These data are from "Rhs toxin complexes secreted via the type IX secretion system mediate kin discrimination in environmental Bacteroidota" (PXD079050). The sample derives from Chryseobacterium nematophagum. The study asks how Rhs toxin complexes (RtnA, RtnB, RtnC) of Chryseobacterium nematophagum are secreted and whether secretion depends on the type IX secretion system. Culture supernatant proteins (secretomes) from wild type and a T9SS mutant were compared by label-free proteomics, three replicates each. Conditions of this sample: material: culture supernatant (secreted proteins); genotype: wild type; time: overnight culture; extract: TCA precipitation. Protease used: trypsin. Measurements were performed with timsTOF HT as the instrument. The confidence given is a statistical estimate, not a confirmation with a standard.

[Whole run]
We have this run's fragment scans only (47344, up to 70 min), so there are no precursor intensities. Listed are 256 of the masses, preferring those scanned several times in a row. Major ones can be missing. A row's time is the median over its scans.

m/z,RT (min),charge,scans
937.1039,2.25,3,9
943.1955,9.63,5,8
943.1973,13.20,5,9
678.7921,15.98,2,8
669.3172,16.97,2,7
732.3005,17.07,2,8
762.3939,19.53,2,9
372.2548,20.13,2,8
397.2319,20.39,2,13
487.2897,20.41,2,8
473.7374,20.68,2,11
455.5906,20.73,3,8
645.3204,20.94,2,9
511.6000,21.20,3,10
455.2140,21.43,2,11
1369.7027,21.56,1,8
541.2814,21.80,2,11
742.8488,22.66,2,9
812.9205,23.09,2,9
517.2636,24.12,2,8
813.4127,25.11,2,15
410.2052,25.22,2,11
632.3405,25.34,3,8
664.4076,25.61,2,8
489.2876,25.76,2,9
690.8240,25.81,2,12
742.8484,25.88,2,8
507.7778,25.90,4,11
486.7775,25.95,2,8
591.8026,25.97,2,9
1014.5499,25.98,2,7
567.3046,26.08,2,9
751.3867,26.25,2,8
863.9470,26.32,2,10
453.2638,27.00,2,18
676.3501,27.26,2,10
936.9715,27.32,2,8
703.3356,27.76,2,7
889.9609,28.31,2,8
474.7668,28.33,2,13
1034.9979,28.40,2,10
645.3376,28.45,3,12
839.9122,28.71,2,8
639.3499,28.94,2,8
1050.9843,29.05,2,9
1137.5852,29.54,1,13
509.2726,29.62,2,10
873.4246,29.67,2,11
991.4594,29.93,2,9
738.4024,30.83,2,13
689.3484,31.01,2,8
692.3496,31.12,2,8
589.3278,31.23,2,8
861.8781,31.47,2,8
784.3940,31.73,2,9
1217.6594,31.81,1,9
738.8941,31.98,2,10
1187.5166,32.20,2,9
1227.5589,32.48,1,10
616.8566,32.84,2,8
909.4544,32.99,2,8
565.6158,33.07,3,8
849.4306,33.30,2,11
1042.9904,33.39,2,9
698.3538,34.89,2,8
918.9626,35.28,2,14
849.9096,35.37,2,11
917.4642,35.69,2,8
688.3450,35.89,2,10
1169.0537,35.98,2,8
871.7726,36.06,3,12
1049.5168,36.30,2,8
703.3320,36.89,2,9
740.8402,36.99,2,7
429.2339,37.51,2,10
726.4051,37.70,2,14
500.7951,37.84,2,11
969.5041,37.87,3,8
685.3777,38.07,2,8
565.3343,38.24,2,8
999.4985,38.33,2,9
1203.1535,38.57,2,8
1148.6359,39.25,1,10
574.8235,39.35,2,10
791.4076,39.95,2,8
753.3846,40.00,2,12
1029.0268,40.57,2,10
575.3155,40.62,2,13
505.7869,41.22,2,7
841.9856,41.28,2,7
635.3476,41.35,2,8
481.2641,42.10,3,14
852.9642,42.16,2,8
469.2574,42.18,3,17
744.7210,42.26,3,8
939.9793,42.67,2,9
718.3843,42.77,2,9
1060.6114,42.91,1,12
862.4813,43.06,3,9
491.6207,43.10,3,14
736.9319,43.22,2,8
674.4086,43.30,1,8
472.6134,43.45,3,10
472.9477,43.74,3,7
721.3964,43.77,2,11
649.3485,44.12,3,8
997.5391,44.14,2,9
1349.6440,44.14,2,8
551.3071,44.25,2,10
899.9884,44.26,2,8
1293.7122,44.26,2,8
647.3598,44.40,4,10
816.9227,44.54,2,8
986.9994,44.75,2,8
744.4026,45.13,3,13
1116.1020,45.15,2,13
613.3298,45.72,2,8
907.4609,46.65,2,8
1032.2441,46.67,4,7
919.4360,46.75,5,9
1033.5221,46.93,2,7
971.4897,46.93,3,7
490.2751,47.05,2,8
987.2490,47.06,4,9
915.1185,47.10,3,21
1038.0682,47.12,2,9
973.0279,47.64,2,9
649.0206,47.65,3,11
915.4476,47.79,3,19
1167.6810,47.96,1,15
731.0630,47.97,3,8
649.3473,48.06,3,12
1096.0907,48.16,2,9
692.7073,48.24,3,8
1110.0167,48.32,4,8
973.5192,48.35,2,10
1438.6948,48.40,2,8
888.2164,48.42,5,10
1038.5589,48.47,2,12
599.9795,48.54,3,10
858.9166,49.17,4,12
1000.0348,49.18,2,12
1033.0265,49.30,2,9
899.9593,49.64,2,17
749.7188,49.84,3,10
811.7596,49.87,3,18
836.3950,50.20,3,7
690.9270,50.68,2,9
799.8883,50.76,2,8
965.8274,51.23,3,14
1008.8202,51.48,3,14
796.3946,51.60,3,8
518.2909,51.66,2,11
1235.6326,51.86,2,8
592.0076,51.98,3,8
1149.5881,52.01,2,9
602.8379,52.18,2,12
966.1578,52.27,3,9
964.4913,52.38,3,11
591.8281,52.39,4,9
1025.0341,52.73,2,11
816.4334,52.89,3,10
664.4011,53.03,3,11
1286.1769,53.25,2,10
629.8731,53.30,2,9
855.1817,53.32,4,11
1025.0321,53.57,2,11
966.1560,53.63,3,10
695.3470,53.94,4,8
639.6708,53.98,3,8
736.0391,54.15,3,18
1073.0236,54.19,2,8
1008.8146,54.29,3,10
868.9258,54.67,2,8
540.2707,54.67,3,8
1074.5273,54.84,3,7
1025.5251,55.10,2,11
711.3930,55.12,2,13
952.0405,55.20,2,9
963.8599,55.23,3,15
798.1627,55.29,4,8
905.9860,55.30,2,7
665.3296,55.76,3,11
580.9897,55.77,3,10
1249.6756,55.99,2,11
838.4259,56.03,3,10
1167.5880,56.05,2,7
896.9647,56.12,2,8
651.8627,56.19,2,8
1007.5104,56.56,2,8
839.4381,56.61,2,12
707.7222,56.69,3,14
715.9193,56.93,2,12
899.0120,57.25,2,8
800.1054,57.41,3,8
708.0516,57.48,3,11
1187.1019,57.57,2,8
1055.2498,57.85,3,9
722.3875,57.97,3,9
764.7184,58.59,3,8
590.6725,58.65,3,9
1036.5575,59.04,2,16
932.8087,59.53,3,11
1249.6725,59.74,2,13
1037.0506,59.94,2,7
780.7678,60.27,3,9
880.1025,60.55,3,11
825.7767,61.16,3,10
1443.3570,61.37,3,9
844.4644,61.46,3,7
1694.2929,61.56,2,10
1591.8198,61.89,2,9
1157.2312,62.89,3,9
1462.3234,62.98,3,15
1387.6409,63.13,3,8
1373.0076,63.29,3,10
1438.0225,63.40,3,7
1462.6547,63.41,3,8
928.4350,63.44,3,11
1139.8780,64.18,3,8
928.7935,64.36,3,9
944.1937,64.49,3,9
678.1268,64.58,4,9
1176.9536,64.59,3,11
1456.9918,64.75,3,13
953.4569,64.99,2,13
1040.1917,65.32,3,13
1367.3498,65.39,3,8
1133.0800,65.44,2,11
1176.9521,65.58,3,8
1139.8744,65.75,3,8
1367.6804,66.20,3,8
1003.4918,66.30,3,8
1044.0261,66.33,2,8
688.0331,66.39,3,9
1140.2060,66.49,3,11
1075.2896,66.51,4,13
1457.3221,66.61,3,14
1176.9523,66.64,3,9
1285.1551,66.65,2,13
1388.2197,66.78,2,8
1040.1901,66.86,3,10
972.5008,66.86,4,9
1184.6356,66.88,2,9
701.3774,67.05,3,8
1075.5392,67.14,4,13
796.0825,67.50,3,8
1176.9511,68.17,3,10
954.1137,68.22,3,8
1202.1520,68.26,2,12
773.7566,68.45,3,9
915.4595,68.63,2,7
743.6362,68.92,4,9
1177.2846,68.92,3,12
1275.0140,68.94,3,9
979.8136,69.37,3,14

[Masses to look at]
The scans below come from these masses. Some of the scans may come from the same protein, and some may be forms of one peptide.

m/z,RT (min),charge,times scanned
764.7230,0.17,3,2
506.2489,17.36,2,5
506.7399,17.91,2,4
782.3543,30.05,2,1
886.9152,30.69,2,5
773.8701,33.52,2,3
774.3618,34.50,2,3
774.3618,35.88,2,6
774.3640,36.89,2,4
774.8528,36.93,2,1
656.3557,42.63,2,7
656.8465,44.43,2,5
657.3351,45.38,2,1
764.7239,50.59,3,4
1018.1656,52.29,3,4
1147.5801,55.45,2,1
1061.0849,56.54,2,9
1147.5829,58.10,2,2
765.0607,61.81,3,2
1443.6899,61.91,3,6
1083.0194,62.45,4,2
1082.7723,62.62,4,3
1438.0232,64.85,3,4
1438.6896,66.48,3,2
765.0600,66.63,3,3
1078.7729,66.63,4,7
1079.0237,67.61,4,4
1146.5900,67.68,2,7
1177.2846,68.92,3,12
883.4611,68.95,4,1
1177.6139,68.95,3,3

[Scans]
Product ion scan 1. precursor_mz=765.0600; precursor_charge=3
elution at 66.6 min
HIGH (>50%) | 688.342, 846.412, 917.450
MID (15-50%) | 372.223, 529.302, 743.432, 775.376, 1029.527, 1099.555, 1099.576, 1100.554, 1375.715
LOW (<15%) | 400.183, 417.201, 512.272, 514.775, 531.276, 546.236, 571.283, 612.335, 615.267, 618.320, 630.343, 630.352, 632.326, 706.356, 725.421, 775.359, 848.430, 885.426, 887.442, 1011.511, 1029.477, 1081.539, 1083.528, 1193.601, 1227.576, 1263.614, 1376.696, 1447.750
Suggested sequence: ITSQVTLN(+0.98)GNAYIAASGC(+57.02)VPQK [75%] / ITSQVTLNGN(+0.98)AYIAASGC(+57.02)VPQK [20%]
Source protein: Uncharacterized protein (D1632_05035, A0A3M7LFH3)
Annotated peaks for the first candidate: y3 at 372.223; y6 at 688.342; y7 at 775.376; y8 at 846.412; y9 at 917.450; y11 at 1193.601; b5 at 529.302; b6 at 630.343; b7 at 743.432; b10 at 1029.527; b11 at 1100.554; b12 at 1263.614; b13 at 1376.696; b14 at 1447.750; y21-H2O^2 at 1081.539; b5-NH3 at 512.272; b6-H2O at 612.335; b7-H2O at 725.421; b10-H2O at 1011.511; b11-NH3 at 1083.528; internal-LN(+0.98)GN at 400.183

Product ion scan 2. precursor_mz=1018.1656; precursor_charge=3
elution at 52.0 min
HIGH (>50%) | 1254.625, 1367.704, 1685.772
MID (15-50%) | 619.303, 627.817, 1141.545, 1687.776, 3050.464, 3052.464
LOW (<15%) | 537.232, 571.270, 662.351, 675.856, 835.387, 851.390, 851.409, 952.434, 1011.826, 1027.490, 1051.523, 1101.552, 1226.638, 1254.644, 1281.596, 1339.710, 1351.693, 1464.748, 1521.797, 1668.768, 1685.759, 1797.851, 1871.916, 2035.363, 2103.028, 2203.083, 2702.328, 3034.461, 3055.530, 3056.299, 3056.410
Suggested sequence: GFHINSSGNLNLIPGSYTEVTGGTVSMDGK [90%]
Source protein: Uncharacterized protein (D1632_05035, A0A3M7LFH3)
Annotated peaks: y5 at 537.232; y9 at 851.390; y10 at 952.434; y11 at 1051.523; y13 at 1281.596; y17 at 1685.772; b10 at 1027.490; b11 at 1141.545; b11^2 at 571.270; b12 at 1254.625; b12^2 at 627.817; b13 at 1367.704; b14 at 1464.748; b15 at 1521.797; b21^2 at 1101.552; y17-NH3 at 1668.768; b12-NH3^2 at 619.303; b13-NH3^2 at 675.856; a13 at 1339.710; precursor at 3052.464

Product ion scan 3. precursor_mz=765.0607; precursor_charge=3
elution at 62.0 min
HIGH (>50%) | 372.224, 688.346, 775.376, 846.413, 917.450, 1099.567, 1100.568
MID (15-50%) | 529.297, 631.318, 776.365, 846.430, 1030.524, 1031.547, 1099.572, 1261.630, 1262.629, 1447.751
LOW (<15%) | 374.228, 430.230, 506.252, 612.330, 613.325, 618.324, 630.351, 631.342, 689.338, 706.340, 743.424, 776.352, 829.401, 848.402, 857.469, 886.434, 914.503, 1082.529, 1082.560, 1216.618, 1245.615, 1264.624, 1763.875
Suggested sequence: ITSQVTLNGNAYIAASGC(+57.02)VPQK isolated at M+1 [85%]
Source protein: Uncharacterized protein (D1632_05035, A0A3M7LFH3)
Annotated peaks: y3 at 372.224; y5 at 631.318; y6 at 688.346; y7 at 775.376; y8 at 846.413; y9 at 917.450; y10 at 1030.524; y12 at 1264.624; y17 at 1763.875; b4 at 430.230; b5 at 529.297; b6 at 630.351; b7 at 743.424; b8 at 857.469; b9 at 914.503; b11 at 1099.572; b12 at 1262.629; y8-NH3 at 829.401; b6-H2O at 612.330; b6-NH3 at 613.325; b11-NH3 at 1082.560; b12-NH3 at 1245.615; b11 isotope at 1100.568

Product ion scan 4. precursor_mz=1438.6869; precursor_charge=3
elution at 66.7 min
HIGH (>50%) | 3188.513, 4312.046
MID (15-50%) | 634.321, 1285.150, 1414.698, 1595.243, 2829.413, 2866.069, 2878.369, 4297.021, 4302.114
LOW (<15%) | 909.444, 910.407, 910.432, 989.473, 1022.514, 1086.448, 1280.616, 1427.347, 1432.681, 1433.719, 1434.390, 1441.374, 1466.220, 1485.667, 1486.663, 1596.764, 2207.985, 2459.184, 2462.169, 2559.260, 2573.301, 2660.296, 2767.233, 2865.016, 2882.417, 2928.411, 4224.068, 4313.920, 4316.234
Suggested sequence: MDFSNASLGYLNATPAVTGPVDLN(+0.98)FTNTNYTIFQGTNNTK isolated at M+1 [25%] / MDFSNASLGYLNATPAVTGPVDLNFTN(+0.98)TNYTIFQGTNNTK isolated at M+1 [20%]
Source protein: Uncharacterized protein (D1632_05035, A0A3M7LFH3), if the peptide is right
Annotated peaks for the first candidate: y6 at 634.321; y8 at 909.444; y9 at 1022.514; y24 at 2660.296; y26^2 at 1414.698; b10 at 1086.448; b14 at 1485.667; precursor-NH3^3 at 1432.681; b14 isotope at 1486.663

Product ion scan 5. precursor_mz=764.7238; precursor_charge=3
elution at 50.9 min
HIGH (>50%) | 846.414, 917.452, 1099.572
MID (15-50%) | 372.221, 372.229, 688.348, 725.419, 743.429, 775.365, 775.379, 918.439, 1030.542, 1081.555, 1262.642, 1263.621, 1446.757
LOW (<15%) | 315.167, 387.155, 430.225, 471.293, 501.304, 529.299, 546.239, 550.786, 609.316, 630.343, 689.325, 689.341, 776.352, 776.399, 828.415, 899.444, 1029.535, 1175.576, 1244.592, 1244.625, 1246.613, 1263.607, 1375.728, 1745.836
Suggested sequence: ITSQVTLNGNAYIAASGC(+57.02)VPQK [99%]
Source protein: Uncharacterized protein (D1632_05035, A0A3M7LFH3)
Annotated peaks: y3 at 372.221; y4 at 471.293; y6 at 688.348; y7 at 775.379; y8 at 846.414; y9 at 917.452; y10 at 1030.542; b4 at 430.225; b5 at 529.299; b6 at 630.343; b7 at 743.429; b11 at 1099.572; b12 at 1262.642; b13 at 1375.728; b14 at 1446.757; y8-H2O at 828.415; y9-H2O at 899.444; y11-H2O at 1175.576; y12-H2O at 1246.613; b7-H2O at 725.419; b11-H2O at 1081.555; b12-H2O at 1244.625; a5 at 501.304; internal-SQV at 315.167

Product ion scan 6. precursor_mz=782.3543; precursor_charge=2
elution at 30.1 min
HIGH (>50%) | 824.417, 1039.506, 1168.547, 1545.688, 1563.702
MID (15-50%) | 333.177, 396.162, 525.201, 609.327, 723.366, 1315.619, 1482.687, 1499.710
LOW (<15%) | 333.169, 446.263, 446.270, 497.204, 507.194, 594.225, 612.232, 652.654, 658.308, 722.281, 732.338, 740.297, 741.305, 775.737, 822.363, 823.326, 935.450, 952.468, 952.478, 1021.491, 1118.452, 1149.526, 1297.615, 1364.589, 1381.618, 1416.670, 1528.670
Suggested sequence: M(+15.99)TFESQTNYLN(+0.98)AK [95%]
Source protein: Uncharacterized protein (D1632_05035, A0A3M7LFH3)
Annotated peaks: y3 at 333.177; y4 at 446.263; y5 at 609.327; y6 at 723.366; y7 at 824.417; y8 at 952.478; y9 at 1039.506; y10 at 1168.547; y11 at 1315.619; y11^2 at 658.308; y12 at 1416.670; b3 at 396.162; b4 at 525.201; b5 at 612.232; b6 at 740.297; b9 at 1118.452; y8-NH3 at 935.450; y9-H2O at 1021.491; y11-H2O at 1297.615; b4-H2O at 507.194; b5-H2O at 594.225; b6-H2O at 722.281; b7-H2O at 823.326; a4 at 497.204; precursor at 1563.702; b6 isotope at 741.305

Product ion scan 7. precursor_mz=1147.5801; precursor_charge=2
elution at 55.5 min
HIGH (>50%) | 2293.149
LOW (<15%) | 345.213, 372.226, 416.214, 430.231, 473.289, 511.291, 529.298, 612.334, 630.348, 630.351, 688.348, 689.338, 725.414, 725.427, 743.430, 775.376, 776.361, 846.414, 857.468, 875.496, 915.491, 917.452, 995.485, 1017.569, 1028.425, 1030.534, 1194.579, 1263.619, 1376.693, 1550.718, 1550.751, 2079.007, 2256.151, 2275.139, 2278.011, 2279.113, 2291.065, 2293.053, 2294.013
Suggested sequence: ITSQVTLNGN(+0.98)AYIAASGC(+57.02)VPQK isolated at M+1 [90%]
Source protein: Uncharacterized protein (D1632_05035, A0A3M7LFH3)
Annotated peaks: y3 at 372.226; y6 at 688.348; y7 at 775.376; y8 at 846.414; y9 at 917.452; y10 at 1030.534; y15 at 1550.718; y20 at 2079.007; b4 at 430.231; b5 at 529.298; b6 at 630.348; b7 at 743.430; b8 at 857.468; b12 at 1263.619; b13 at 1376.693; b5-H2O at 511.291; b6-H2O at 612.334; b7-H2O at 725.414; precursor at 2293.149; internal-TSQV at 416.214

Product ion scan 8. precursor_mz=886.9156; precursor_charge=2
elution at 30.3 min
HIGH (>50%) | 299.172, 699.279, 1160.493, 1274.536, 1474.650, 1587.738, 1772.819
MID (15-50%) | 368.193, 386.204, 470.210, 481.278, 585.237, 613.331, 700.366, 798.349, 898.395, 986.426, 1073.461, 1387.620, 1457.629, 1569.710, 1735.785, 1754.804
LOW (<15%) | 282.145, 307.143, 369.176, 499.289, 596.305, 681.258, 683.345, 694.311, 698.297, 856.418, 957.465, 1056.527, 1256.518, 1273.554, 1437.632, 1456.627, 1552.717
Suggested sequence: NAISLNSSSTVNN(+0.98)YC(+57.02)K [95%]
Source protein: Uncharacterized protein (D1632_05035, A0A3M7LFH3)
Annotated peaks: y2 at 307.143; y3 at 470.210; y4 at 585.237; y5 at 699.279; y6 at 798.349; y8 at 986.426; y9 at 1073.461; y10 at 1160.493; y11 at 1274.536; y12 at 1387.620; y12^2 at 694.311; y13 at 1474.650; y14 at 1587.738; b3 at 299.172; b4 at 386.204; b5 at 499.289; b6 at 613.331; b7 at 700.366; y11-H2O at 1256.518; y13-NH3 at 1457.629; b3-NH3 at 282.145; b4-H2O at 368.193; b4-NH3 at 369.176; b5-H2O at 481.278; b6-NH3 at 596.305; b7-NH3 at 683.345; b9-H2O at 856.418; b10-H2O at 957.465; b11-H2O at 1056.527; precursor at 1772.819

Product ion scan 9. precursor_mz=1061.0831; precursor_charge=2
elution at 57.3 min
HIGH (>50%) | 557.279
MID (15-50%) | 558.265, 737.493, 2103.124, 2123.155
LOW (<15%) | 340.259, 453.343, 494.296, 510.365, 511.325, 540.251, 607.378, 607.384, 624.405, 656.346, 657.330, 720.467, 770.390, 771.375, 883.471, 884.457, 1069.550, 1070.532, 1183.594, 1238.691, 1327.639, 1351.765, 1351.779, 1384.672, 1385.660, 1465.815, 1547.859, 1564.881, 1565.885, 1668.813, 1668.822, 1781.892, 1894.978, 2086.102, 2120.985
Suggested sequence: IIILGNLGGSNWINVPNNGR [99%]
Source protein: Uncharacterized protein (D1632_05035, A0A3M7LFH3)
Annotated peaks: y5 at 557.279; y6 at 656.346; y7 at 770.390; y8 at 883.471; y9 at 1069.550; y10 at 1183.594; y12 at 1327.639; y13 at 1384.672; y16 at 1668.822; y17 at 1781.892; y18 at 1894.978; b3 at 340.259; b4 at 453.343; b5 at 510.365; b6 at 624.405; b7 at 737.493; b12 at 1238.691; b13 at 1351.779; b14 at 1465.815; b15 at 1564.881; y5-NH3 at 540.251; b6-NH3 at 607.378; b7-NH3 at 720.467; b15-NH3 at 1547.859; b15 isotope at 1565.885

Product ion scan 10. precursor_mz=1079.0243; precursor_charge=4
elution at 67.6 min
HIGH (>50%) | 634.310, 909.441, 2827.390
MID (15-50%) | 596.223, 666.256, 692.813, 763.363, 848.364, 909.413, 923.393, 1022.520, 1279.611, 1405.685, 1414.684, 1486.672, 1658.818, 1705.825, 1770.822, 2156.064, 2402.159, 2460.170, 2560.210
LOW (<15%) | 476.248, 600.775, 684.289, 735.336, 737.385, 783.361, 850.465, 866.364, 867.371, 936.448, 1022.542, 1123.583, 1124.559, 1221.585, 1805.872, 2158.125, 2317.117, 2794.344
Suggested sequence: MDFSNASLGYLNATPAVTGPVDLNFTNTNYTIFQGTNNTK isolated at M+1 [75%]
Source protein: Uncharacterized protein (D1632_05035, A0A3M7LFH3), if the peptide is right
Annotated peaks: y4 at 476.248; y6 at 634.310; y8 at 909.441; y9 at 1022.520; y10 at 1123.583; y21 at 2402.159; y23 at 2560.210; y26 at 2827.390; b6 at 666.256; b8 at 866.364; b9 at 923.393; y22-NH3^2 at 1221.585; y26-NH3^2 at 1405.685; b8-H2O at 848.364; b23-H2O at 2317.117; b27-NH3 at 2794.344; b8 isotope at 867.371

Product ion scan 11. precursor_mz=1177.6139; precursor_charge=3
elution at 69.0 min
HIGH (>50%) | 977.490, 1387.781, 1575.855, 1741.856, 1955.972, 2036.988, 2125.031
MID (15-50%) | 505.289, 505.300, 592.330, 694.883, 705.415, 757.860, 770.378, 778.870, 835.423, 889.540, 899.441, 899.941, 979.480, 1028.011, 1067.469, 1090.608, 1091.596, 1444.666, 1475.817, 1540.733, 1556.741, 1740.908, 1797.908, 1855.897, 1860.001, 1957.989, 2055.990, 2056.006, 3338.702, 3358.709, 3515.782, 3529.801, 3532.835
Suggested sequence: GVPPC(+57.02)NNSQLQFTLLAN(+0.98)VTSPTVNSAILSATSVK isolated at M+1 [50%] / GVPPC(+57.02)N(+0.98)NSQLQFTLLANVTSPTVNSAILSATSVK isolated at M+1 [25%]
Source protein: Uncharacterized protein (D1632_05035, A0A3M7LFH3), if the peptide is right
Annotated peaks for the first candidate: y5 at 505.300; y6 at 592.330; y7 at 705.415; y9 at 889.540; y11 at 1090.608; y14 at 1387.781; y16 at 1575.855; b14 at 1556.741; b17 at 1855.897; b19 at 2056.006; b20-H2O at 2125.031; precursor at 3529.801

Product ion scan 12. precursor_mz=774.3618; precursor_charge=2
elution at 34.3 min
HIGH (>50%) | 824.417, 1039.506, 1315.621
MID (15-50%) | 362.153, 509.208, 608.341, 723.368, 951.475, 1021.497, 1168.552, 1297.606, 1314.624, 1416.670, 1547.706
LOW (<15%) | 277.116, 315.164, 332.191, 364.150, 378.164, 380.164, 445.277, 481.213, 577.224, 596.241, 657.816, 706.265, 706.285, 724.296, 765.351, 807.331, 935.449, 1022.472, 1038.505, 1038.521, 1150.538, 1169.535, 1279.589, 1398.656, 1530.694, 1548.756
Compared with scan 6, this peptide measures about 15.98 Da lighter. Recurring here: that scan's y6, y7, y9, y10, y11 and y12. Moved by the same mass: scan 6's b4 to 509.208, b5 to 596.241, b6 to 724.296.
Suggested sequence: MTFESQTN(+0.98)YLNAK [99%]
Source protein: Uncharacterized protein (D1632_05035, A0A3M7LFH3)
Annotated peaks: y3 at 332.191; y4 at 445.277; y5 at 608.341; y6 at 723.368; y7 at 824.417; y9 at 1039.506; y10 at 1168.552; y11 at 1315.621; y12 at 1416.670; b3 at 380.164; b4 at 509.208; b5 at 596.241; b6 at 724.296; y3-NH3 at 315.164; y8-NH3 at 935.449; y9-H2O at 1021.497; y9-NH3 at 1022.472; y10-H2O at 1150.538; y11-H2O at 1297.606; y12-H2O at 1398.656; b3-H2O at 362.153; b6-H2O at 706.285; b7-H2O at 807.331; a4 at 481.213; precursor-H2O^2 at 765.351; precursor at 1547.706; internal-FES at 364.150; internal-TFE at 378.164

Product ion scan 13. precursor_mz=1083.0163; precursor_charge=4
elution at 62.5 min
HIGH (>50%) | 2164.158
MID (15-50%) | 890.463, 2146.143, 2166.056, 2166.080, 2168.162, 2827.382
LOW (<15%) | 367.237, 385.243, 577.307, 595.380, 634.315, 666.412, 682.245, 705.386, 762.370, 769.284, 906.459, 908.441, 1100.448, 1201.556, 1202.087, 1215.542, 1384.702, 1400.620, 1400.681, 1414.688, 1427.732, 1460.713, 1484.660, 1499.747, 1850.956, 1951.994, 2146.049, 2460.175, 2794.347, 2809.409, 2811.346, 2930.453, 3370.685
Suggested sequence: M(+15.99)DFSNASLGYLNATPAVTGPVDLN(+0.98)FTNTNYTIFQGTNNTK [45%] / M(+15.99)DFSNASLGYLNATPAVTGPVDLNFTN(+0.98)TNYTIFQGTNNTK [35%]
Source protein: Uncharacterized protein (D1632_05035, A0A3M7LFH3), if the peptide is right
Annotated peaks for the first candidate: y6 at 634.315; y7 at 762.370; y12 at 1400.681; y21^2 at 1202.087; y22 at 2460.175; y26^2 at 1414.688; b6 at 682.245; b7 at 769.284; b11 at 1215.542; b13 at 1400.620; y26-NH3 at 2811.346; b14-NH3 at 1484.660

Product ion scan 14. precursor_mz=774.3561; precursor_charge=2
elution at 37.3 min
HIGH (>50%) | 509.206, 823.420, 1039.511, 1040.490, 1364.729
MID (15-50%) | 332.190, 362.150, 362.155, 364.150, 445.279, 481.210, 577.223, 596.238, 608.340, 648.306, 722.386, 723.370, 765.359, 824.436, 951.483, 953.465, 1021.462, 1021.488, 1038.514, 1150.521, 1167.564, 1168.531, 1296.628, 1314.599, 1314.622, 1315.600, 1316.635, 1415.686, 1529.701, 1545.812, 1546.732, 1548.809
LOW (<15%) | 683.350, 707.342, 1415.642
Suggested sequence: MTFESQTNYLNAK isolated at M+1 [55%] / MTFESQ(+0.98)TNYLNAK [30%]
Source protein: Uncharacterized protein (D1632_05035, A0A3M7LFH3)
Annotated peaks for the first candidate: y3 at 332.190; y4 at 445.279; y5 at 608.340; y6 at 722.386; y7 at 823.420; y8 at 951.483; y9 at 1038.514; y10 at 1167.564; y11 at 1314.622; y12 at 1415.686; b4 at 509.206; b5 at 596.238; y9-NH3 at 1021.488; y10-NH3 at 1150.521; y11-H2O at 1296.628; b3-H2O at 362.155; a4 at 481.210; precursor-NH3^2 at 765.359; internal-FES at 364.150; y9 isotope at 1039.511

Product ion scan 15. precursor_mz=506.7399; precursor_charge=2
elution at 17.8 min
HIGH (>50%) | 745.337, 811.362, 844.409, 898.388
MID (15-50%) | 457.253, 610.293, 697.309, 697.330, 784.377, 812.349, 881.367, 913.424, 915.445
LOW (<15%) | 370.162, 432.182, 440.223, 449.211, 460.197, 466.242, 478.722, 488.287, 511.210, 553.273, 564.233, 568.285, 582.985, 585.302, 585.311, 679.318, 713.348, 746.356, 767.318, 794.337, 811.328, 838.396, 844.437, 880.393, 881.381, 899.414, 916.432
Suggested sequence: ISNSGSGYAR isolated at M+1 [35%] / ISN(+0.98)SGSGYAR [15%]
Source protein: Uncharacterized protein (D1632_05035, A0A3M7LFH3), if the peptide is right
Annotated peaks for the first candidate: y4 at 466.242; y5 at 553.273; y6 at 610.293; y7 at 697.330; y8 at 811.362; y9 at 898.388; y4-NH3 at 449.211; y7-H2O at 679.318; y8-NH3 at 794.337; y9-H2O at 880.393; y9-NH3 at 881.381

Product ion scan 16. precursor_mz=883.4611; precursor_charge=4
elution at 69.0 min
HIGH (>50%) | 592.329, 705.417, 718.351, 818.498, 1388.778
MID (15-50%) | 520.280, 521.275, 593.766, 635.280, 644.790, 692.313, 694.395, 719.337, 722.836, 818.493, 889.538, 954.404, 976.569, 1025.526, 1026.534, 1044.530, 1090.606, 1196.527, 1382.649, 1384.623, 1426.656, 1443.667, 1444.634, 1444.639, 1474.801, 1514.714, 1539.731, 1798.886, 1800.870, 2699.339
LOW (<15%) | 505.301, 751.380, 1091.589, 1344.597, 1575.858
Suggested sequence: GVPPC(+57.02)NNSQLQ(+0.98)FTLLANVTSPTVNSAILSATSVK isolated at M+1 [60%] / GVPPC(+57.02)NNSQLQ(+0.98)FTLLAN(+0.98)VTSPTVNSAILSATSVK [20%]
Source protein: Uncharacterized protein (D1632_05035, A0A3M7LFH3), if the peptide is right
Annotated peaks for the first candidate: y5 at 505.301; y6 at 592.329; y7 at 705.417; y8 at 818.498; y9 at 889.538; y10 at 976.569; y11 at 1090.606; y14^2 at 694.395; y15 at 1474.801; y16 at 1575.858; b9 at 954.404; b11 at 1196.527; b13 at 1444.639; b13-H2O at 1426.656; b14-H2O at 1539.731

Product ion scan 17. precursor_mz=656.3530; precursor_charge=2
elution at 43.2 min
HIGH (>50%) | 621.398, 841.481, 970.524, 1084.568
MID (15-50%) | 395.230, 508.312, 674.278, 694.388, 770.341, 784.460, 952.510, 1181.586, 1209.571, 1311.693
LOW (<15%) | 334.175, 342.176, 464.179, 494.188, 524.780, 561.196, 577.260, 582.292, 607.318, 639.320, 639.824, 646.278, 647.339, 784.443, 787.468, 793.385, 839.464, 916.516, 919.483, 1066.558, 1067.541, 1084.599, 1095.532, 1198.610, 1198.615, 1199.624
Suggested sequence: LNNEGYLIFTK [99%]
Source protein: Uncharacterized protein (D1632_05035, A0A3M7LFH3)
Annotated peaks: y3 at 395.230; y4 at 508.312; y5 at 621.398; y6 at 784.460; y7 at 841.481; y8 at 970.524; y9 at 1084.568; y10 at 1198.610; b3 at 342.176; y8-H2O at 952.510; y9-H2O at 1066.558; y9-NH3 at 1067.541; y10-NH3 at 1181.586; b6-NH3 at 674.278; precursor-H2O^2 at 647.339; precursor at 1311.693; internal-GYL at 334.175; internal-NEGY at 464.179

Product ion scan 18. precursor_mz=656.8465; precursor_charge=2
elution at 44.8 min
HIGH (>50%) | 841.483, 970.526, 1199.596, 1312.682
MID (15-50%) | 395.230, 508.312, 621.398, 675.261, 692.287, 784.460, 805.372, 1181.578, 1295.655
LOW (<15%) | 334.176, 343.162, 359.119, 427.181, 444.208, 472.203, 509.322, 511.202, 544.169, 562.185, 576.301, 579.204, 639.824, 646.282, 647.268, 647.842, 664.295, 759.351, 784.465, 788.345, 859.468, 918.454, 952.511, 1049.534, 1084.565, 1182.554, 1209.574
Relative to scan 17, the neutral mass is about 0.99 Da heavier. Recurring here: that scan's y3, y4, y5, y6, y7, y8 and y9. Shifted by that mass: scan 17's b3 to 343.162, y10 to 1199.596.
Suggested sequence: LN(+0.98)NEGYLIFTK [98%]
Source protein: Uncharacterized protein (D1632_05035, A0A3M7LFH3)
Annotated peaks: y3 at 395.230; y4 at 508.312; y5 at 621.398; y6 at 784.460; y7 at 841.483; y8 at 970.526; y9 at 1084.565; y10 at 1199.596; b3 at 343.162; b4 at 472.203; b6 at 692.287; b7 at 805.372; b8 at 918.454; y8-H2O at 952.511; y10-H2O at 1181.578; y10-NH3 at 1182.554; b6-NH3 at 675.261; b7-NH3 at 788.345; a4 at 444.208; a6 at 664.295; precursor-H2O^2 at 647.842; precursor at 1312.682; internal-GYL at 334.176; internal-N(+0.98)NE at 359.119

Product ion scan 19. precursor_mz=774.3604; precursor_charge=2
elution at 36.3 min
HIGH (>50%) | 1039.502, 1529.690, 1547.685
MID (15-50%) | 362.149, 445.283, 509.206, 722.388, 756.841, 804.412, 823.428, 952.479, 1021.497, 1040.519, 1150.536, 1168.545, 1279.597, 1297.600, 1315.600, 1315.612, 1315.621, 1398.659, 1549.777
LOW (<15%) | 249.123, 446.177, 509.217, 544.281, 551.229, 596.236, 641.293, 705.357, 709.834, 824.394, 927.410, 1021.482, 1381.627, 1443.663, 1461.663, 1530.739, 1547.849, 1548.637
Same precursor as scan 12, but 2 min later. A modification may sit on another residue here, which would move the fragments between the two sites. The peaks in common include that scan's b4, b5, y9, y10 and y11.
Suggested sequence: MTFESQ(+0.98)TNYLNAK [99%]
Source protein: Uncharacterized protein (D1632_05035, A0A3M7LFH3)
Annotated peaks: y6 at 722.388; y7 at 823.428; y8 at 952.479; y9 at 1039.502; y10 at 1168.545; y11 at 1315.612; b4 at 509.206; b5 at 596.236; y6-NH3 at 705.357; y9-H2O at 1021.497; y10-H2O at 1150.536; y11-H2O at 1297.600; y12-H2O at 1398.659; b3-H2O at 362.149; internal-TF at 249.123

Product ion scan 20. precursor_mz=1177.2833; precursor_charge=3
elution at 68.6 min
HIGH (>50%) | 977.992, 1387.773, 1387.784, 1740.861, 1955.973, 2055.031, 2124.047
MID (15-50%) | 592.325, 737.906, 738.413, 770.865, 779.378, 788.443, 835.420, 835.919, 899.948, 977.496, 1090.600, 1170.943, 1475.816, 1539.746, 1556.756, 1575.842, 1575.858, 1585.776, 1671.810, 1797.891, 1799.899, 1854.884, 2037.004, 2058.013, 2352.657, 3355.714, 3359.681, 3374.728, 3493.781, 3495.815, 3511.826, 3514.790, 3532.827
Suggested sequence: GVPPC(+57.02)NNSQLQFTLLANVTSPTVNSAILSATSVK isolated at M+1 [40%] / GVPPC(+57.02)NNSQLQFTLLAN(+0.98)VTSPTVNSAILSATSVK [5%]
Source protein: Uncharacterized protein (D1632_05035, A0A3M7LFH3), if the peptide is right
Annotated peaks for the first candidate: y6 at 592.325; y11 at 1090.600; y14 at 1387.784; y15^2 at 737.906; y16 at 1575.858; y16^2 at 788.443; b14 at 1556.756; b16 at 1740.861; b17 at 1854.884; b19 at 2055.031; y32-NH3 at 3355.714; b14-NH3 at 1539.746; b19-H2O at 2037.004; b20-H2O at 2124.047; precursor-H2O^3 at 1170.943; y15^2 isotope at 738.413

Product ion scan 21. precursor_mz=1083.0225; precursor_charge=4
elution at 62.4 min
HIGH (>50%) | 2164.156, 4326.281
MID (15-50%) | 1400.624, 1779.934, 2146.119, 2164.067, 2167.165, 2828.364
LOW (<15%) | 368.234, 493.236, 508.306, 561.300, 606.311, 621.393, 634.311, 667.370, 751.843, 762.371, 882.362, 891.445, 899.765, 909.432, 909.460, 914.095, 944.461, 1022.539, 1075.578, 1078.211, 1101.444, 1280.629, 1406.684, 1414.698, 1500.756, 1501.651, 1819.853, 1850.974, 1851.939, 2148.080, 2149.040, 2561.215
Suggested sequence: M(+15.99)DFSNASLGYLNATPAVTGPVDLN(+0.98)FTNTNYTIFQGTNNTK [25%] / M(+15.99)DFSNASLGYLNATPAVTGPVDLNFTNTN(+0.98)YTIFQGTNNTK [20%] / M(+15.99)DFSNASLGYLNATPAVTGPVDLNFTN(+0.98)TNYTIFQGTNNTK [20%] / M(+15.99)DFSNASLGYLNATPAVTGPVDLNFTNTNYTIFQGTNNTK isolated at M+1 [15%]
Source protein: Uncharacterized protein (D1632_05035, A0A3M7LFH3)
Annotated peaks for the first candidate: y6 at 634.311; y7 at 762.371; y8 at 909.432; y9 at 1022.539; y23 at 2561.215; y26^2 at 1414.698; y28^2 at 1500.756; b8 at 882.362; b13 at 1400.624; b14 at 1501.651; b27 at 2828.364; y8-H2O at 891.445

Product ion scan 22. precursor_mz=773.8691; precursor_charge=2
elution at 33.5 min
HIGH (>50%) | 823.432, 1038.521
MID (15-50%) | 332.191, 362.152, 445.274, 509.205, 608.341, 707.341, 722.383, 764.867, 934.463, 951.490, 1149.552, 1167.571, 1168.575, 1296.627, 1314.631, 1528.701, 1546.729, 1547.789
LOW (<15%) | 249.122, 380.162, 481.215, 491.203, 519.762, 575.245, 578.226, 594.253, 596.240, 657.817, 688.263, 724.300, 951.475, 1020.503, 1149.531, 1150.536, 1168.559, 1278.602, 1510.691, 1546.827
Against scan 19, this peptide measures about 0.98 Da lighter. Shared peaks include scan 19's b4, b5, y6 and y7. Shifted by that mass: scan 19's y8 to 951.490, y9 to 1038.521, y10 to 1167.571, y11 to 1314.631.
Suggested sequence: MTFESQTNYLNAK [99%]
Source protein: Uncharacterized protein (D1632_05035, A0A3M7LFH3)
Annotated peaks: y3 at 332.191; y4 at 445.274; y5 at 608.341; y6 at 722.383; y7 at 823.432; y8 at 951.490; y9 at 1038.521; y9^2 at 519.762; y10 at 1167.571; y11 at 1314.631; y11^2 at 657.817; b3 at 380.162; b4 at 509.205; b5 at 596.240; b6 at 724.300; y8-NH3 at 934.463; y9-H2O at 1020.503; y10-H2O at 1149.552; y10-NH3 at 1150.536; y11-H2O at 1296.627; b3-H2O at 362.152; b4-H2O at 491.203; b5-H2O at 578.226; a4 at 481.215; precursor-H2O^2 at 764.867; precursor at 1546.729; internal-TF at 249.122; y10 isotope at 1168.575

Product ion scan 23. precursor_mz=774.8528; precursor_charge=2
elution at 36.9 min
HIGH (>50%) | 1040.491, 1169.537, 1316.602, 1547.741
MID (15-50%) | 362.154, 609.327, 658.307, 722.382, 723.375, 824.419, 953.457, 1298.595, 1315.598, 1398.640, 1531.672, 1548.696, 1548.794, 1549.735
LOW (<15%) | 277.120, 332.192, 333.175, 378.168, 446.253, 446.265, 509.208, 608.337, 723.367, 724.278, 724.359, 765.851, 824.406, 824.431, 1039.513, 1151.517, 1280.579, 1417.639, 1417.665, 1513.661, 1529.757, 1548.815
Compared with scan 12, this peptide measures about 0.98 Da heavier. The peaks in common include scan 12's b4, y6 and y7. Moved by the same mass: that scan's y3 to 333.175, y4 to 446.265, y5 to 609.327, y9 to 1040.491, y10 to 1169.537.
Suggested sequence: MTFESQ(+0.98)TNYLN(+0.98)AK [90%] / MTFESQ(+0.98)TN(+0.98)YLNAK [5%]
Source protein: Uncharacterized protein (D1632_05035, A0A3M7LFH3)
Annotated peaks for the first candidate: y3 at 333.175; y4 at 446.265; y5 at 609.327; y6 at 723.367; y7 at 824.419; y8 at 953.457; y9 at 1040.491; y10 at 1169.537; y11 at 1316.602; y12 at 1417.639; b4 at 509.208; y10-H2O at 1151.517; y11-H2O at 1298.595; b3-H2O at 362.154; precursor-H2O^2 at 765.851; precursor at 1548.696; internal-FE at 277.120; internal-TFE at 378.168

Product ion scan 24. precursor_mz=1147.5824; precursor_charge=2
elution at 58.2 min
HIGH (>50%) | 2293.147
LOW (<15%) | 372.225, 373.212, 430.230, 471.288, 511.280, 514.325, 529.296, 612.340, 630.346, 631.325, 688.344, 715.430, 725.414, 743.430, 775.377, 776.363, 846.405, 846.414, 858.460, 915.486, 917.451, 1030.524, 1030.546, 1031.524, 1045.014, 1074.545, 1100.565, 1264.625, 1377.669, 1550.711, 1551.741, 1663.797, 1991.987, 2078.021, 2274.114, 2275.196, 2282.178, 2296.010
Suggested sequence: ITSQVTLN(+0.98)GNAYIAASGC(+57.02)VPQK isolated at M+1 [90%]
Source protein: Uncharacterized protein (D1632_05035, A0A3M7LFH3)
Annotated peaks: y3 at 372.225; y4 at 471.288; y5 at 631.325; y6 at 688.344; y7 at 775.377; y8 at 846.414; y9 at 917.451; y10 at 1030.546; y12 at 1264.625; y15 at 1550.711; y16 at 1663.797; y19 at 1991.987; b4 at 430.230; b5 at 529.296; b6 at 630.346; b7 at 743.430; b8 at 858.460; b9 at 915.486; b11 at 1100.565; b5-H2O at 511.280; b6-H2O at 612.340; b7-H2O at 725.414; a7 at 715.430; precursor at 2293.147

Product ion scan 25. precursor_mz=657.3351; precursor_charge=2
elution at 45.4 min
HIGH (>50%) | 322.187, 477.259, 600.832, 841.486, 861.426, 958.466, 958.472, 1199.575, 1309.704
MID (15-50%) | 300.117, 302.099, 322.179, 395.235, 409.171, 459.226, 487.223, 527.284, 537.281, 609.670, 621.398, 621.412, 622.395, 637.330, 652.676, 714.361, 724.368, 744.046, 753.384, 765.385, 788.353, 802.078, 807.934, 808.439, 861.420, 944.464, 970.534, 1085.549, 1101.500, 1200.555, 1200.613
Compared with scan 18, this peptide measures about 0.98 Da heavier. Shared peaks include that scan's y3, y5, y7 and y8. Shifted by that mass: that scan's y9 to 1085.549, y10 to 1200.555.
Suggested sequence: LN(+0.98)N(+0.98)EGYLIFTK [95%]
Source protein: Uncharacterized protein (D1632_05035, A0A3M7LFH3)
Annotated peaks: y3 at 395.235; y5 at 621.398; y7 at 841.486; y8 at 970.534; y9 at 1085.549; y10 at 1200.555; y8-NH3^2 at 477.259; b7-H2O at 788.353; internal-N(+0.98)EG at 302.099

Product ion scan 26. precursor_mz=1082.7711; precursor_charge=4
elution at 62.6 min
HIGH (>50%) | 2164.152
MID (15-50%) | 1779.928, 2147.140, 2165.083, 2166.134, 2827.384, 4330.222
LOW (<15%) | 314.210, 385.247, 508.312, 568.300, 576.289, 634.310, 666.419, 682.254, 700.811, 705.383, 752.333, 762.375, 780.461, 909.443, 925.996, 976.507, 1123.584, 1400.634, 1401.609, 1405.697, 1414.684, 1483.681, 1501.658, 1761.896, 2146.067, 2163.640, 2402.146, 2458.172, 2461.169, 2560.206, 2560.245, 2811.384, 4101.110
Suggested sequence: M(+15.99)DFSNASLGYLNATPAVTGPVDLNFTNTNYTIFQGTNNTK [60%]
Source protein: Uncharacterized protein (D1632_05035, A0A3M7LFH3), if the peptide is right
Annotated peaks: y6 at 634.310; y7 at 762.375; y8 at 909.443; y10 at 1123.584; y21 at 2402.146; y23 at 2560.245; y26 at 2827.384; b6 at 682.254; b13 at 1400.634; b14 at 1501.658; y26-NH3^2 at 1405.697; b14-H2O at 1483.681
Probable co-eluting peptide: LVTAPLANGTFNTQDLTLFK, 2+, precursor 1082.59. Ions: b3 at 314.210; b4 at 385.247; y4 at 508.312; b7 at 666.419; b8 at 780.461; y16 at 1779.928

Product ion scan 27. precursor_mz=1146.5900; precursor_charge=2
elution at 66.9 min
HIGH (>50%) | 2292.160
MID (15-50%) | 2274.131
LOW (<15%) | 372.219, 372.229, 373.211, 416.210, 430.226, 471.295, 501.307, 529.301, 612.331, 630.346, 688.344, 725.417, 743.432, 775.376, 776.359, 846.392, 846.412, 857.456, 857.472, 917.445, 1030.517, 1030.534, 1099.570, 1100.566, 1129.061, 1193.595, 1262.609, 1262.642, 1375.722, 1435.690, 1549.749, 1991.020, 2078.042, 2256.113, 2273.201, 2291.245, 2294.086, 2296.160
Same neutral mass as scan 5, in a different charge state, but 16 min later. Shared peaks include that scan's b13, y3, y4, y6, y7, y8, y9 and y10.
Suggested sequence: ITSQVTLNGNAYIAASGC(+57.02)VPQK [99%]
Source protein: Uncharacterized protein (D1632_05035, A0A3M7LFH3)
Annotated peaks: y3 at 372.229; y4 at 471.295; y6 at 688.344; y7 at 775.376; y8 at 846.412; y9 at 917.445; y10 at 1030.534; y11 at 1193.595; y14 at 1435.690; y15 at 1549.749; y19 at 1991.020; y20 at 2078.042; b4 at 430.226; b5 at 529.301; b6 at 630.346; b7 at 743.432; b8 at 857.472; b11 at 1099.570; b12 at 1262.642; b13 at 1375.722; y20-H2O^2 at 1030.517; b6-H2O at 612.331; b7-H2O at 725.417; precursor at 2292.160; internal-TSQV at 416.210; b11 isotope at 1100.566

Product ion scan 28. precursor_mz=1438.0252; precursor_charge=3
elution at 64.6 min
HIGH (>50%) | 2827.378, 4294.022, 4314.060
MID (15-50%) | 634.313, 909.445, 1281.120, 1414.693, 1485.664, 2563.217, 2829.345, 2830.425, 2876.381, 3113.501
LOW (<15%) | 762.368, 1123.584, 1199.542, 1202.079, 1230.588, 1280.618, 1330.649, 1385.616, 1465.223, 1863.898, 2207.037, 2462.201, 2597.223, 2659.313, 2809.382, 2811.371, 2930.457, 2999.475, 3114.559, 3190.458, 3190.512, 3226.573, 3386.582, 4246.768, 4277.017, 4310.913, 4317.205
Suggested sequence: MDFSNASLGYLNATPAVTGPVDLNFTNTNYTIFQGTNNTK [90%]
Source protein: Uncharacterized protein (D1632_05035, A0A3M7LFH3)
Annotated peaks: y6 at 634.313; y7 at 762.368; y8 at 909.445; y10 at 1123.584; y16 at 1863.898; y23^2 at 1280.618; y24 at 2659.313; y26 at 2827.378; y28 at 2999.475; y29 at 3113.501; y30 at 3226.573; b11 at 1199.542; b14 at 1485.664; b27 at 2811.371; y26-H2O at 2809.382; b32-NH3 at 3386.582; y23^2 isotope at 1281.120

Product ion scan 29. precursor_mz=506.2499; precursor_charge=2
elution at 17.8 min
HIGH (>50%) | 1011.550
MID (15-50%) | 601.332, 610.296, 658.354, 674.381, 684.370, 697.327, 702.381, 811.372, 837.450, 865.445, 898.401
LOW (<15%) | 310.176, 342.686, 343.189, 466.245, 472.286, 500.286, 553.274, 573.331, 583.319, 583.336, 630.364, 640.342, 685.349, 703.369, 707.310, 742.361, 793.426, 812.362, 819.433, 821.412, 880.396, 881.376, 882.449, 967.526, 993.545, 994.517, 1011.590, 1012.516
Suggested sequence: ISNSGSGYAR [99%]
Source protein: Uncharacterized protein (D1632_05035, A0A3M7LFH3)
Annotated peaks: y4 at 466.245; y5 at 553.274; y6 at 610.296; y7 at 697.327; y8 at 811.372; y9 at 898.401; y9-H2O at 880.396; y9-NH3 at 881.376

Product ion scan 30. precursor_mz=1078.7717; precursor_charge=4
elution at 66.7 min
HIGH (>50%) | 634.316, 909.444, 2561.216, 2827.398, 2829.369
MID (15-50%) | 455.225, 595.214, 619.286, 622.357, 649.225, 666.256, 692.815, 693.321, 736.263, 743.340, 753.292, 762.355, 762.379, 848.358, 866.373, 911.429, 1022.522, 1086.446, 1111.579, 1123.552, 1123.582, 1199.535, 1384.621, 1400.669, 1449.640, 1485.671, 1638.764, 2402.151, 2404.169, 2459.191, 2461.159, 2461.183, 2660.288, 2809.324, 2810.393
The same neutral mass as scan 28, in a different charge state, but 2 min later. Recurring here: that scan's b11, b14, y6, y7, y8, y10 and y26.
Suggested sequence: MDFSNASLGYLNATPAVTGPVDLNFTNTNYTIFQGTNNTK [90%]
Source protein: Uncharacterized protein (D1632_05035, A0A3M7LFH3)
Annotated peaks: y6 at 634.316; y7 at 762.379; y8 at 909.444; y8^2 at 455.225; y9 at 1022.522; y10 at 1123.582; y12 at 1400.669; y21 at 2402.151; y22 at 2459.191; y26 at 2827.398; b5 at 595.214; b6 at 666.256; b7 at 753.292; b8 at 866.373; b10 at 1086.446; b11 at 1199.535; b13 at 1384.621; b14 at 1485.671; y26-H2O at 2809.324; y26-NH3 at 2810.393; b6-NH3 at 649.225; b7-NH3 at 736.263; b8-H2O at 848.358

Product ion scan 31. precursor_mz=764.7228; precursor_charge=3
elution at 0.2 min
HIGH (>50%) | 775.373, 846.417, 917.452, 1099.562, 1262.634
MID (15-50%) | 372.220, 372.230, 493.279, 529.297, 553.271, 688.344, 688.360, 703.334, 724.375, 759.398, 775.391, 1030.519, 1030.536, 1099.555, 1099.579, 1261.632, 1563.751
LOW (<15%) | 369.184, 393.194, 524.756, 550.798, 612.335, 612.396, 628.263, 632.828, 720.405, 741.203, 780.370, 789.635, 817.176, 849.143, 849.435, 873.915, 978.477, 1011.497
Same precursor as scan 5, but 51 min earlier. The peaks in common include scan 5's b11, b12, y3, y6, y7, y8, y9 and y10.
Suggested sequence: ITSQVTLNGNAYIAASGC(+57.02)VPQK [90%]
Source protein: Uncharacterized protein (D1632_05035, A0A3M7LFH3)
Annotated peaks: y3 at 372.220; y6 at 688.344; y7 at 775.373; y8 at 846.417; y9 at 917.452; y10 at 1030.536; y12^2 at 632.828; b5 at 529.297; b11 at 1099.579; b12 at 1262.634; y17-NH3^2 at 873.915; y20-H2O^2 at 1030.519; b6-H2O at 612.335; b10-NH3 at 1011.497

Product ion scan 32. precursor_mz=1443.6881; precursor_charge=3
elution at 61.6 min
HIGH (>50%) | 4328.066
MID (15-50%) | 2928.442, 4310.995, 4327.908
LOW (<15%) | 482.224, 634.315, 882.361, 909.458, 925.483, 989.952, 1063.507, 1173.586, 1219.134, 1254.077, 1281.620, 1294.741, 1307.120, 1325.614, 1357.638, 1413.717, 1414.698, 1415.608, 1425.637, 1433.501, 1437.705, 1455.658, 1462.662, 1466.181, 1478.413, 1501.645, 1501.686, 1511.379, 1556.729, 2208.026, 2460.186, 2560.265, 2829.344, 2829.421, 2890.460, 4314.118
Suggested sequence: M(+15.99)DFSNASLGYLNATPAVTGPVDLN(+0.98)FTNTNYTIFQGTNNTK [30%] / M(+15.99)DFSNASLGYLNATPAVTGPVDLNFTNTNYTIFQ(+0.98)GTNNTK [10%] / M(+15.99)DFSNASLGYLNATPAVTGPVDLNFTN(+0.98)TNYTIFQGTNNTK [5%] / M(+15.99)DFSNASLGYLNATPAVTGPVDLNFTNTN(+0.98)YTIFQGTNNTK [5%]
Source protein: Uncharacterized protein (D1632_05035, A0A3M7LFH3), if the peptide is right
Annotated peaks for the first candidate: y6 at 634.315; y8 at 909.458; y17^2 at 989.952; y22 at 2460.186; y26^2 at 1414.698; b8 at 882.361; b14 at 1501.645; y25-NH3^2 at 1357.638; precursor-H2O^3 at 1437.705

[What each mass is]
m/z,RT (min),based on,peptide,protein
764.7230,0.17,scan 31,ITSQVTLNGNAYIAASGC(+57.02)VPQK,Uncharacterized protein (A0A3M7LFH3)
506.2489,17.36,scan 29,ISNSGSGYAR,Uncharacterized protein (A0A3M7LFH3)
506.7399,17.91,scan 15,ISNSGSGYAR isolated at M+1 (only a guess),"Uncharacterized protein (A0A3M7LFH3), if the peptide is right"
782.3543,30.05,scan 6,M(+15.99)TFESQTNYLN(+0.98)AK,Uncharacterized protein (A0A3M7LFH3)
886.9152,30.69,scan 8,NAISLNSSSTVNN(+0.98)YC(+57.02)K,Uncharacterized protein (A0A3M7LFH3)
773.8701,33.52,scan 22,MTFESQTNYLNAK,Uncharacterized protein (A0A3M7LFH3)
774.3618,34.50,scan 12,MTFESQTN(+0.98)YLNAK,Uncharacterized protein (A0A3M7LFH3)
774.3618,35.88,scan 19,MTFESQ(+0.98)TNYLNAK,Uncharacterized protein (A0A3M7LFH3)
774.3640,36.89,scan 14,MTFESQTNYLNAK isolated at M+1 (modification uncertain),Uncharacterized protein (A0A3M7LFH3)
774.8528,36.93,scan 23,MTFESQ(+0.98)TNYLN(+0.98)AK (site uncertain),Uncharacterized protein (A0A3M7LFH3)
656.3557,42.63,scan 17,LNNEGYLIFTK,Uncharacterized protein (A0A3M7LFH3)
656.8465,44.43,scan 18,LN(+0.98)NEGYLIFTK,Uncharacterized protein (A0A3M7LFH3)
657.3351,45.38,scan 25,LN(+0.98)N(+0.98)EGYLIFTK,Uncharacterized protein (A0A3M7LFH3)
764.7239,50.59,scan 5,ITSQVTLNGNAYIAASGC(+57.02)VPQK,Uncharacterized protein (A0A3M7LFH3)
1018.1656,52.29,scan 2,GFHINSSGNLNLIPGSYTEVTGGTVSMDGK,Uncharacterized protein (A0A3M7LFH3)
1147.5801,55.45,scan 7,ITSQVTLNGN(+0.98)AYIAASGC(+57.02)VPQK isolated at M+1,Uncharacterized protein (A0A3M7LFH3)
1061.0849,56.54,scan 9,IIILGNLGGSNWINVPNNGR,Uncharacterized protein (A0A3M7LFH3)
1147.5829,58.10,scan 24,ITSQVTLN(+0.98)GNAYIAASGC(+57.02)VPQK isolated at M+1,Uncharacterized protein (A0A3M7LFH3)
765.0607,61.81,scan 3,ITSQVTLNGNAYIAASGC(+57.02)VPQK isolated at M+1,Uncharacterized protein (A0A3M7LFH3)
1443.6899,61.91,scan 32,M(+15.99)DFSNASLGYLNATPAVTGPVDLN(+0.98)FTNTNYTIFQGTNNTK (only a guess),"Uncharacterized protein (A0A3M7LFH3), if the peptide is right"
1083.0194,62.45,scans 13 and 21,M(+15.99)DFSNASLGYLNATPAVTGPVDLN(+0.98)FTNTNYTIFQGTNNTK (only a guess),"Uncharacterized protein (A0A3M7LFH3), if the peptide is right"
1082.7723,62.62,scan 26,M(+15.99)DFSNASLGYLNATPAVTGPVDLNFTNTNYTIFQGTNNTK (uncertain),"Uncharacterized protein (A0A3M7LFH3), if the peptide is right"
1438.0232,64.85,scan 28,MDFSNASLGYLNATPAVTGPVDLNFTNTNYTIFQGTNNTK,Uncharacterized protein (A0A3M7LFH3)
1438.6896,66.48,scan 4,MDFSNASLGYLNATPAVTGPVDLN(+0.98)FTNTNYTIFQGTNNTK isolated at M+1 (only a guess),"Uncharacterized protein (A0A3M7LFH3), if the peptide is right"
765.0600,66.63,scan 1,ITSQVTLN(+0.98)GNAYIAASGC(+57.02)VPQK (site uncertain),Uncharacterized protein (A0A3M7LFH3)
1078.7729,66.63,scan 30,MDFSNASLGYLNATPAVTGPVDLNFTNTNYTIFQGTNNTK,Uncharacterized protein (A0A3M7LFH3)
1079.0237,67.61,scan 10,MDFSNASLGYLNATPAVTGPVDLNFTNTNYTIFQGTNNTK isolated at M+1 (uncertain),"Uncharacterized protein (A0A3M7LFH3), if the peptide is right"
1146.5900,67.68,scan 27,ITSQVTLNGNAYIAASGC(+57.02)VPQK,Uncharacterized protein (A0A3M7LFH3)
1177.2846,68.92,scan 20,GVPPC(+57.02)NNSQLQFTLLANVTSPTVNSAILSATSVK isolated at M+1 (only a guess),"Uncharacterized protein (A0A3M7LFH3), if the peptide is right"
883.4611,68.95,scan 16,GVPPC(+57.02)NNSQLQ(+0.98)FTLLANVTSPTVNSAILSATSVK isolated at M+1 (uncertain),"Uncharacterized protein (A0A3M7LFH3), if the peptide is right"
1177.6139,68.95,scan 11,GVPPC(+57.02)NNSQLQFTLLAN(+0.98)VTSPTVNSAILSATSVK isolated at M+1 (uncertain),"Uncharacterized protein (A0A3M7LFH3), if the peptide is right"

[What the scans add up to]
- Scans 1, 2, 3, 5, 6, 7, 8, 9, 12, 14, 17, 18, 19, 21, 22, 23, 24, 25, 27, 28, 29, 30 and 31: 8 peptides of Uncharacterized protein (D1632_05035, A0A3M7LFH3). These scans cover residues 183-202 and 252-393 of its 733 residues. Scans 4, 10, 11, 13, 15, 16, 20, 26 and 32 may belong here too.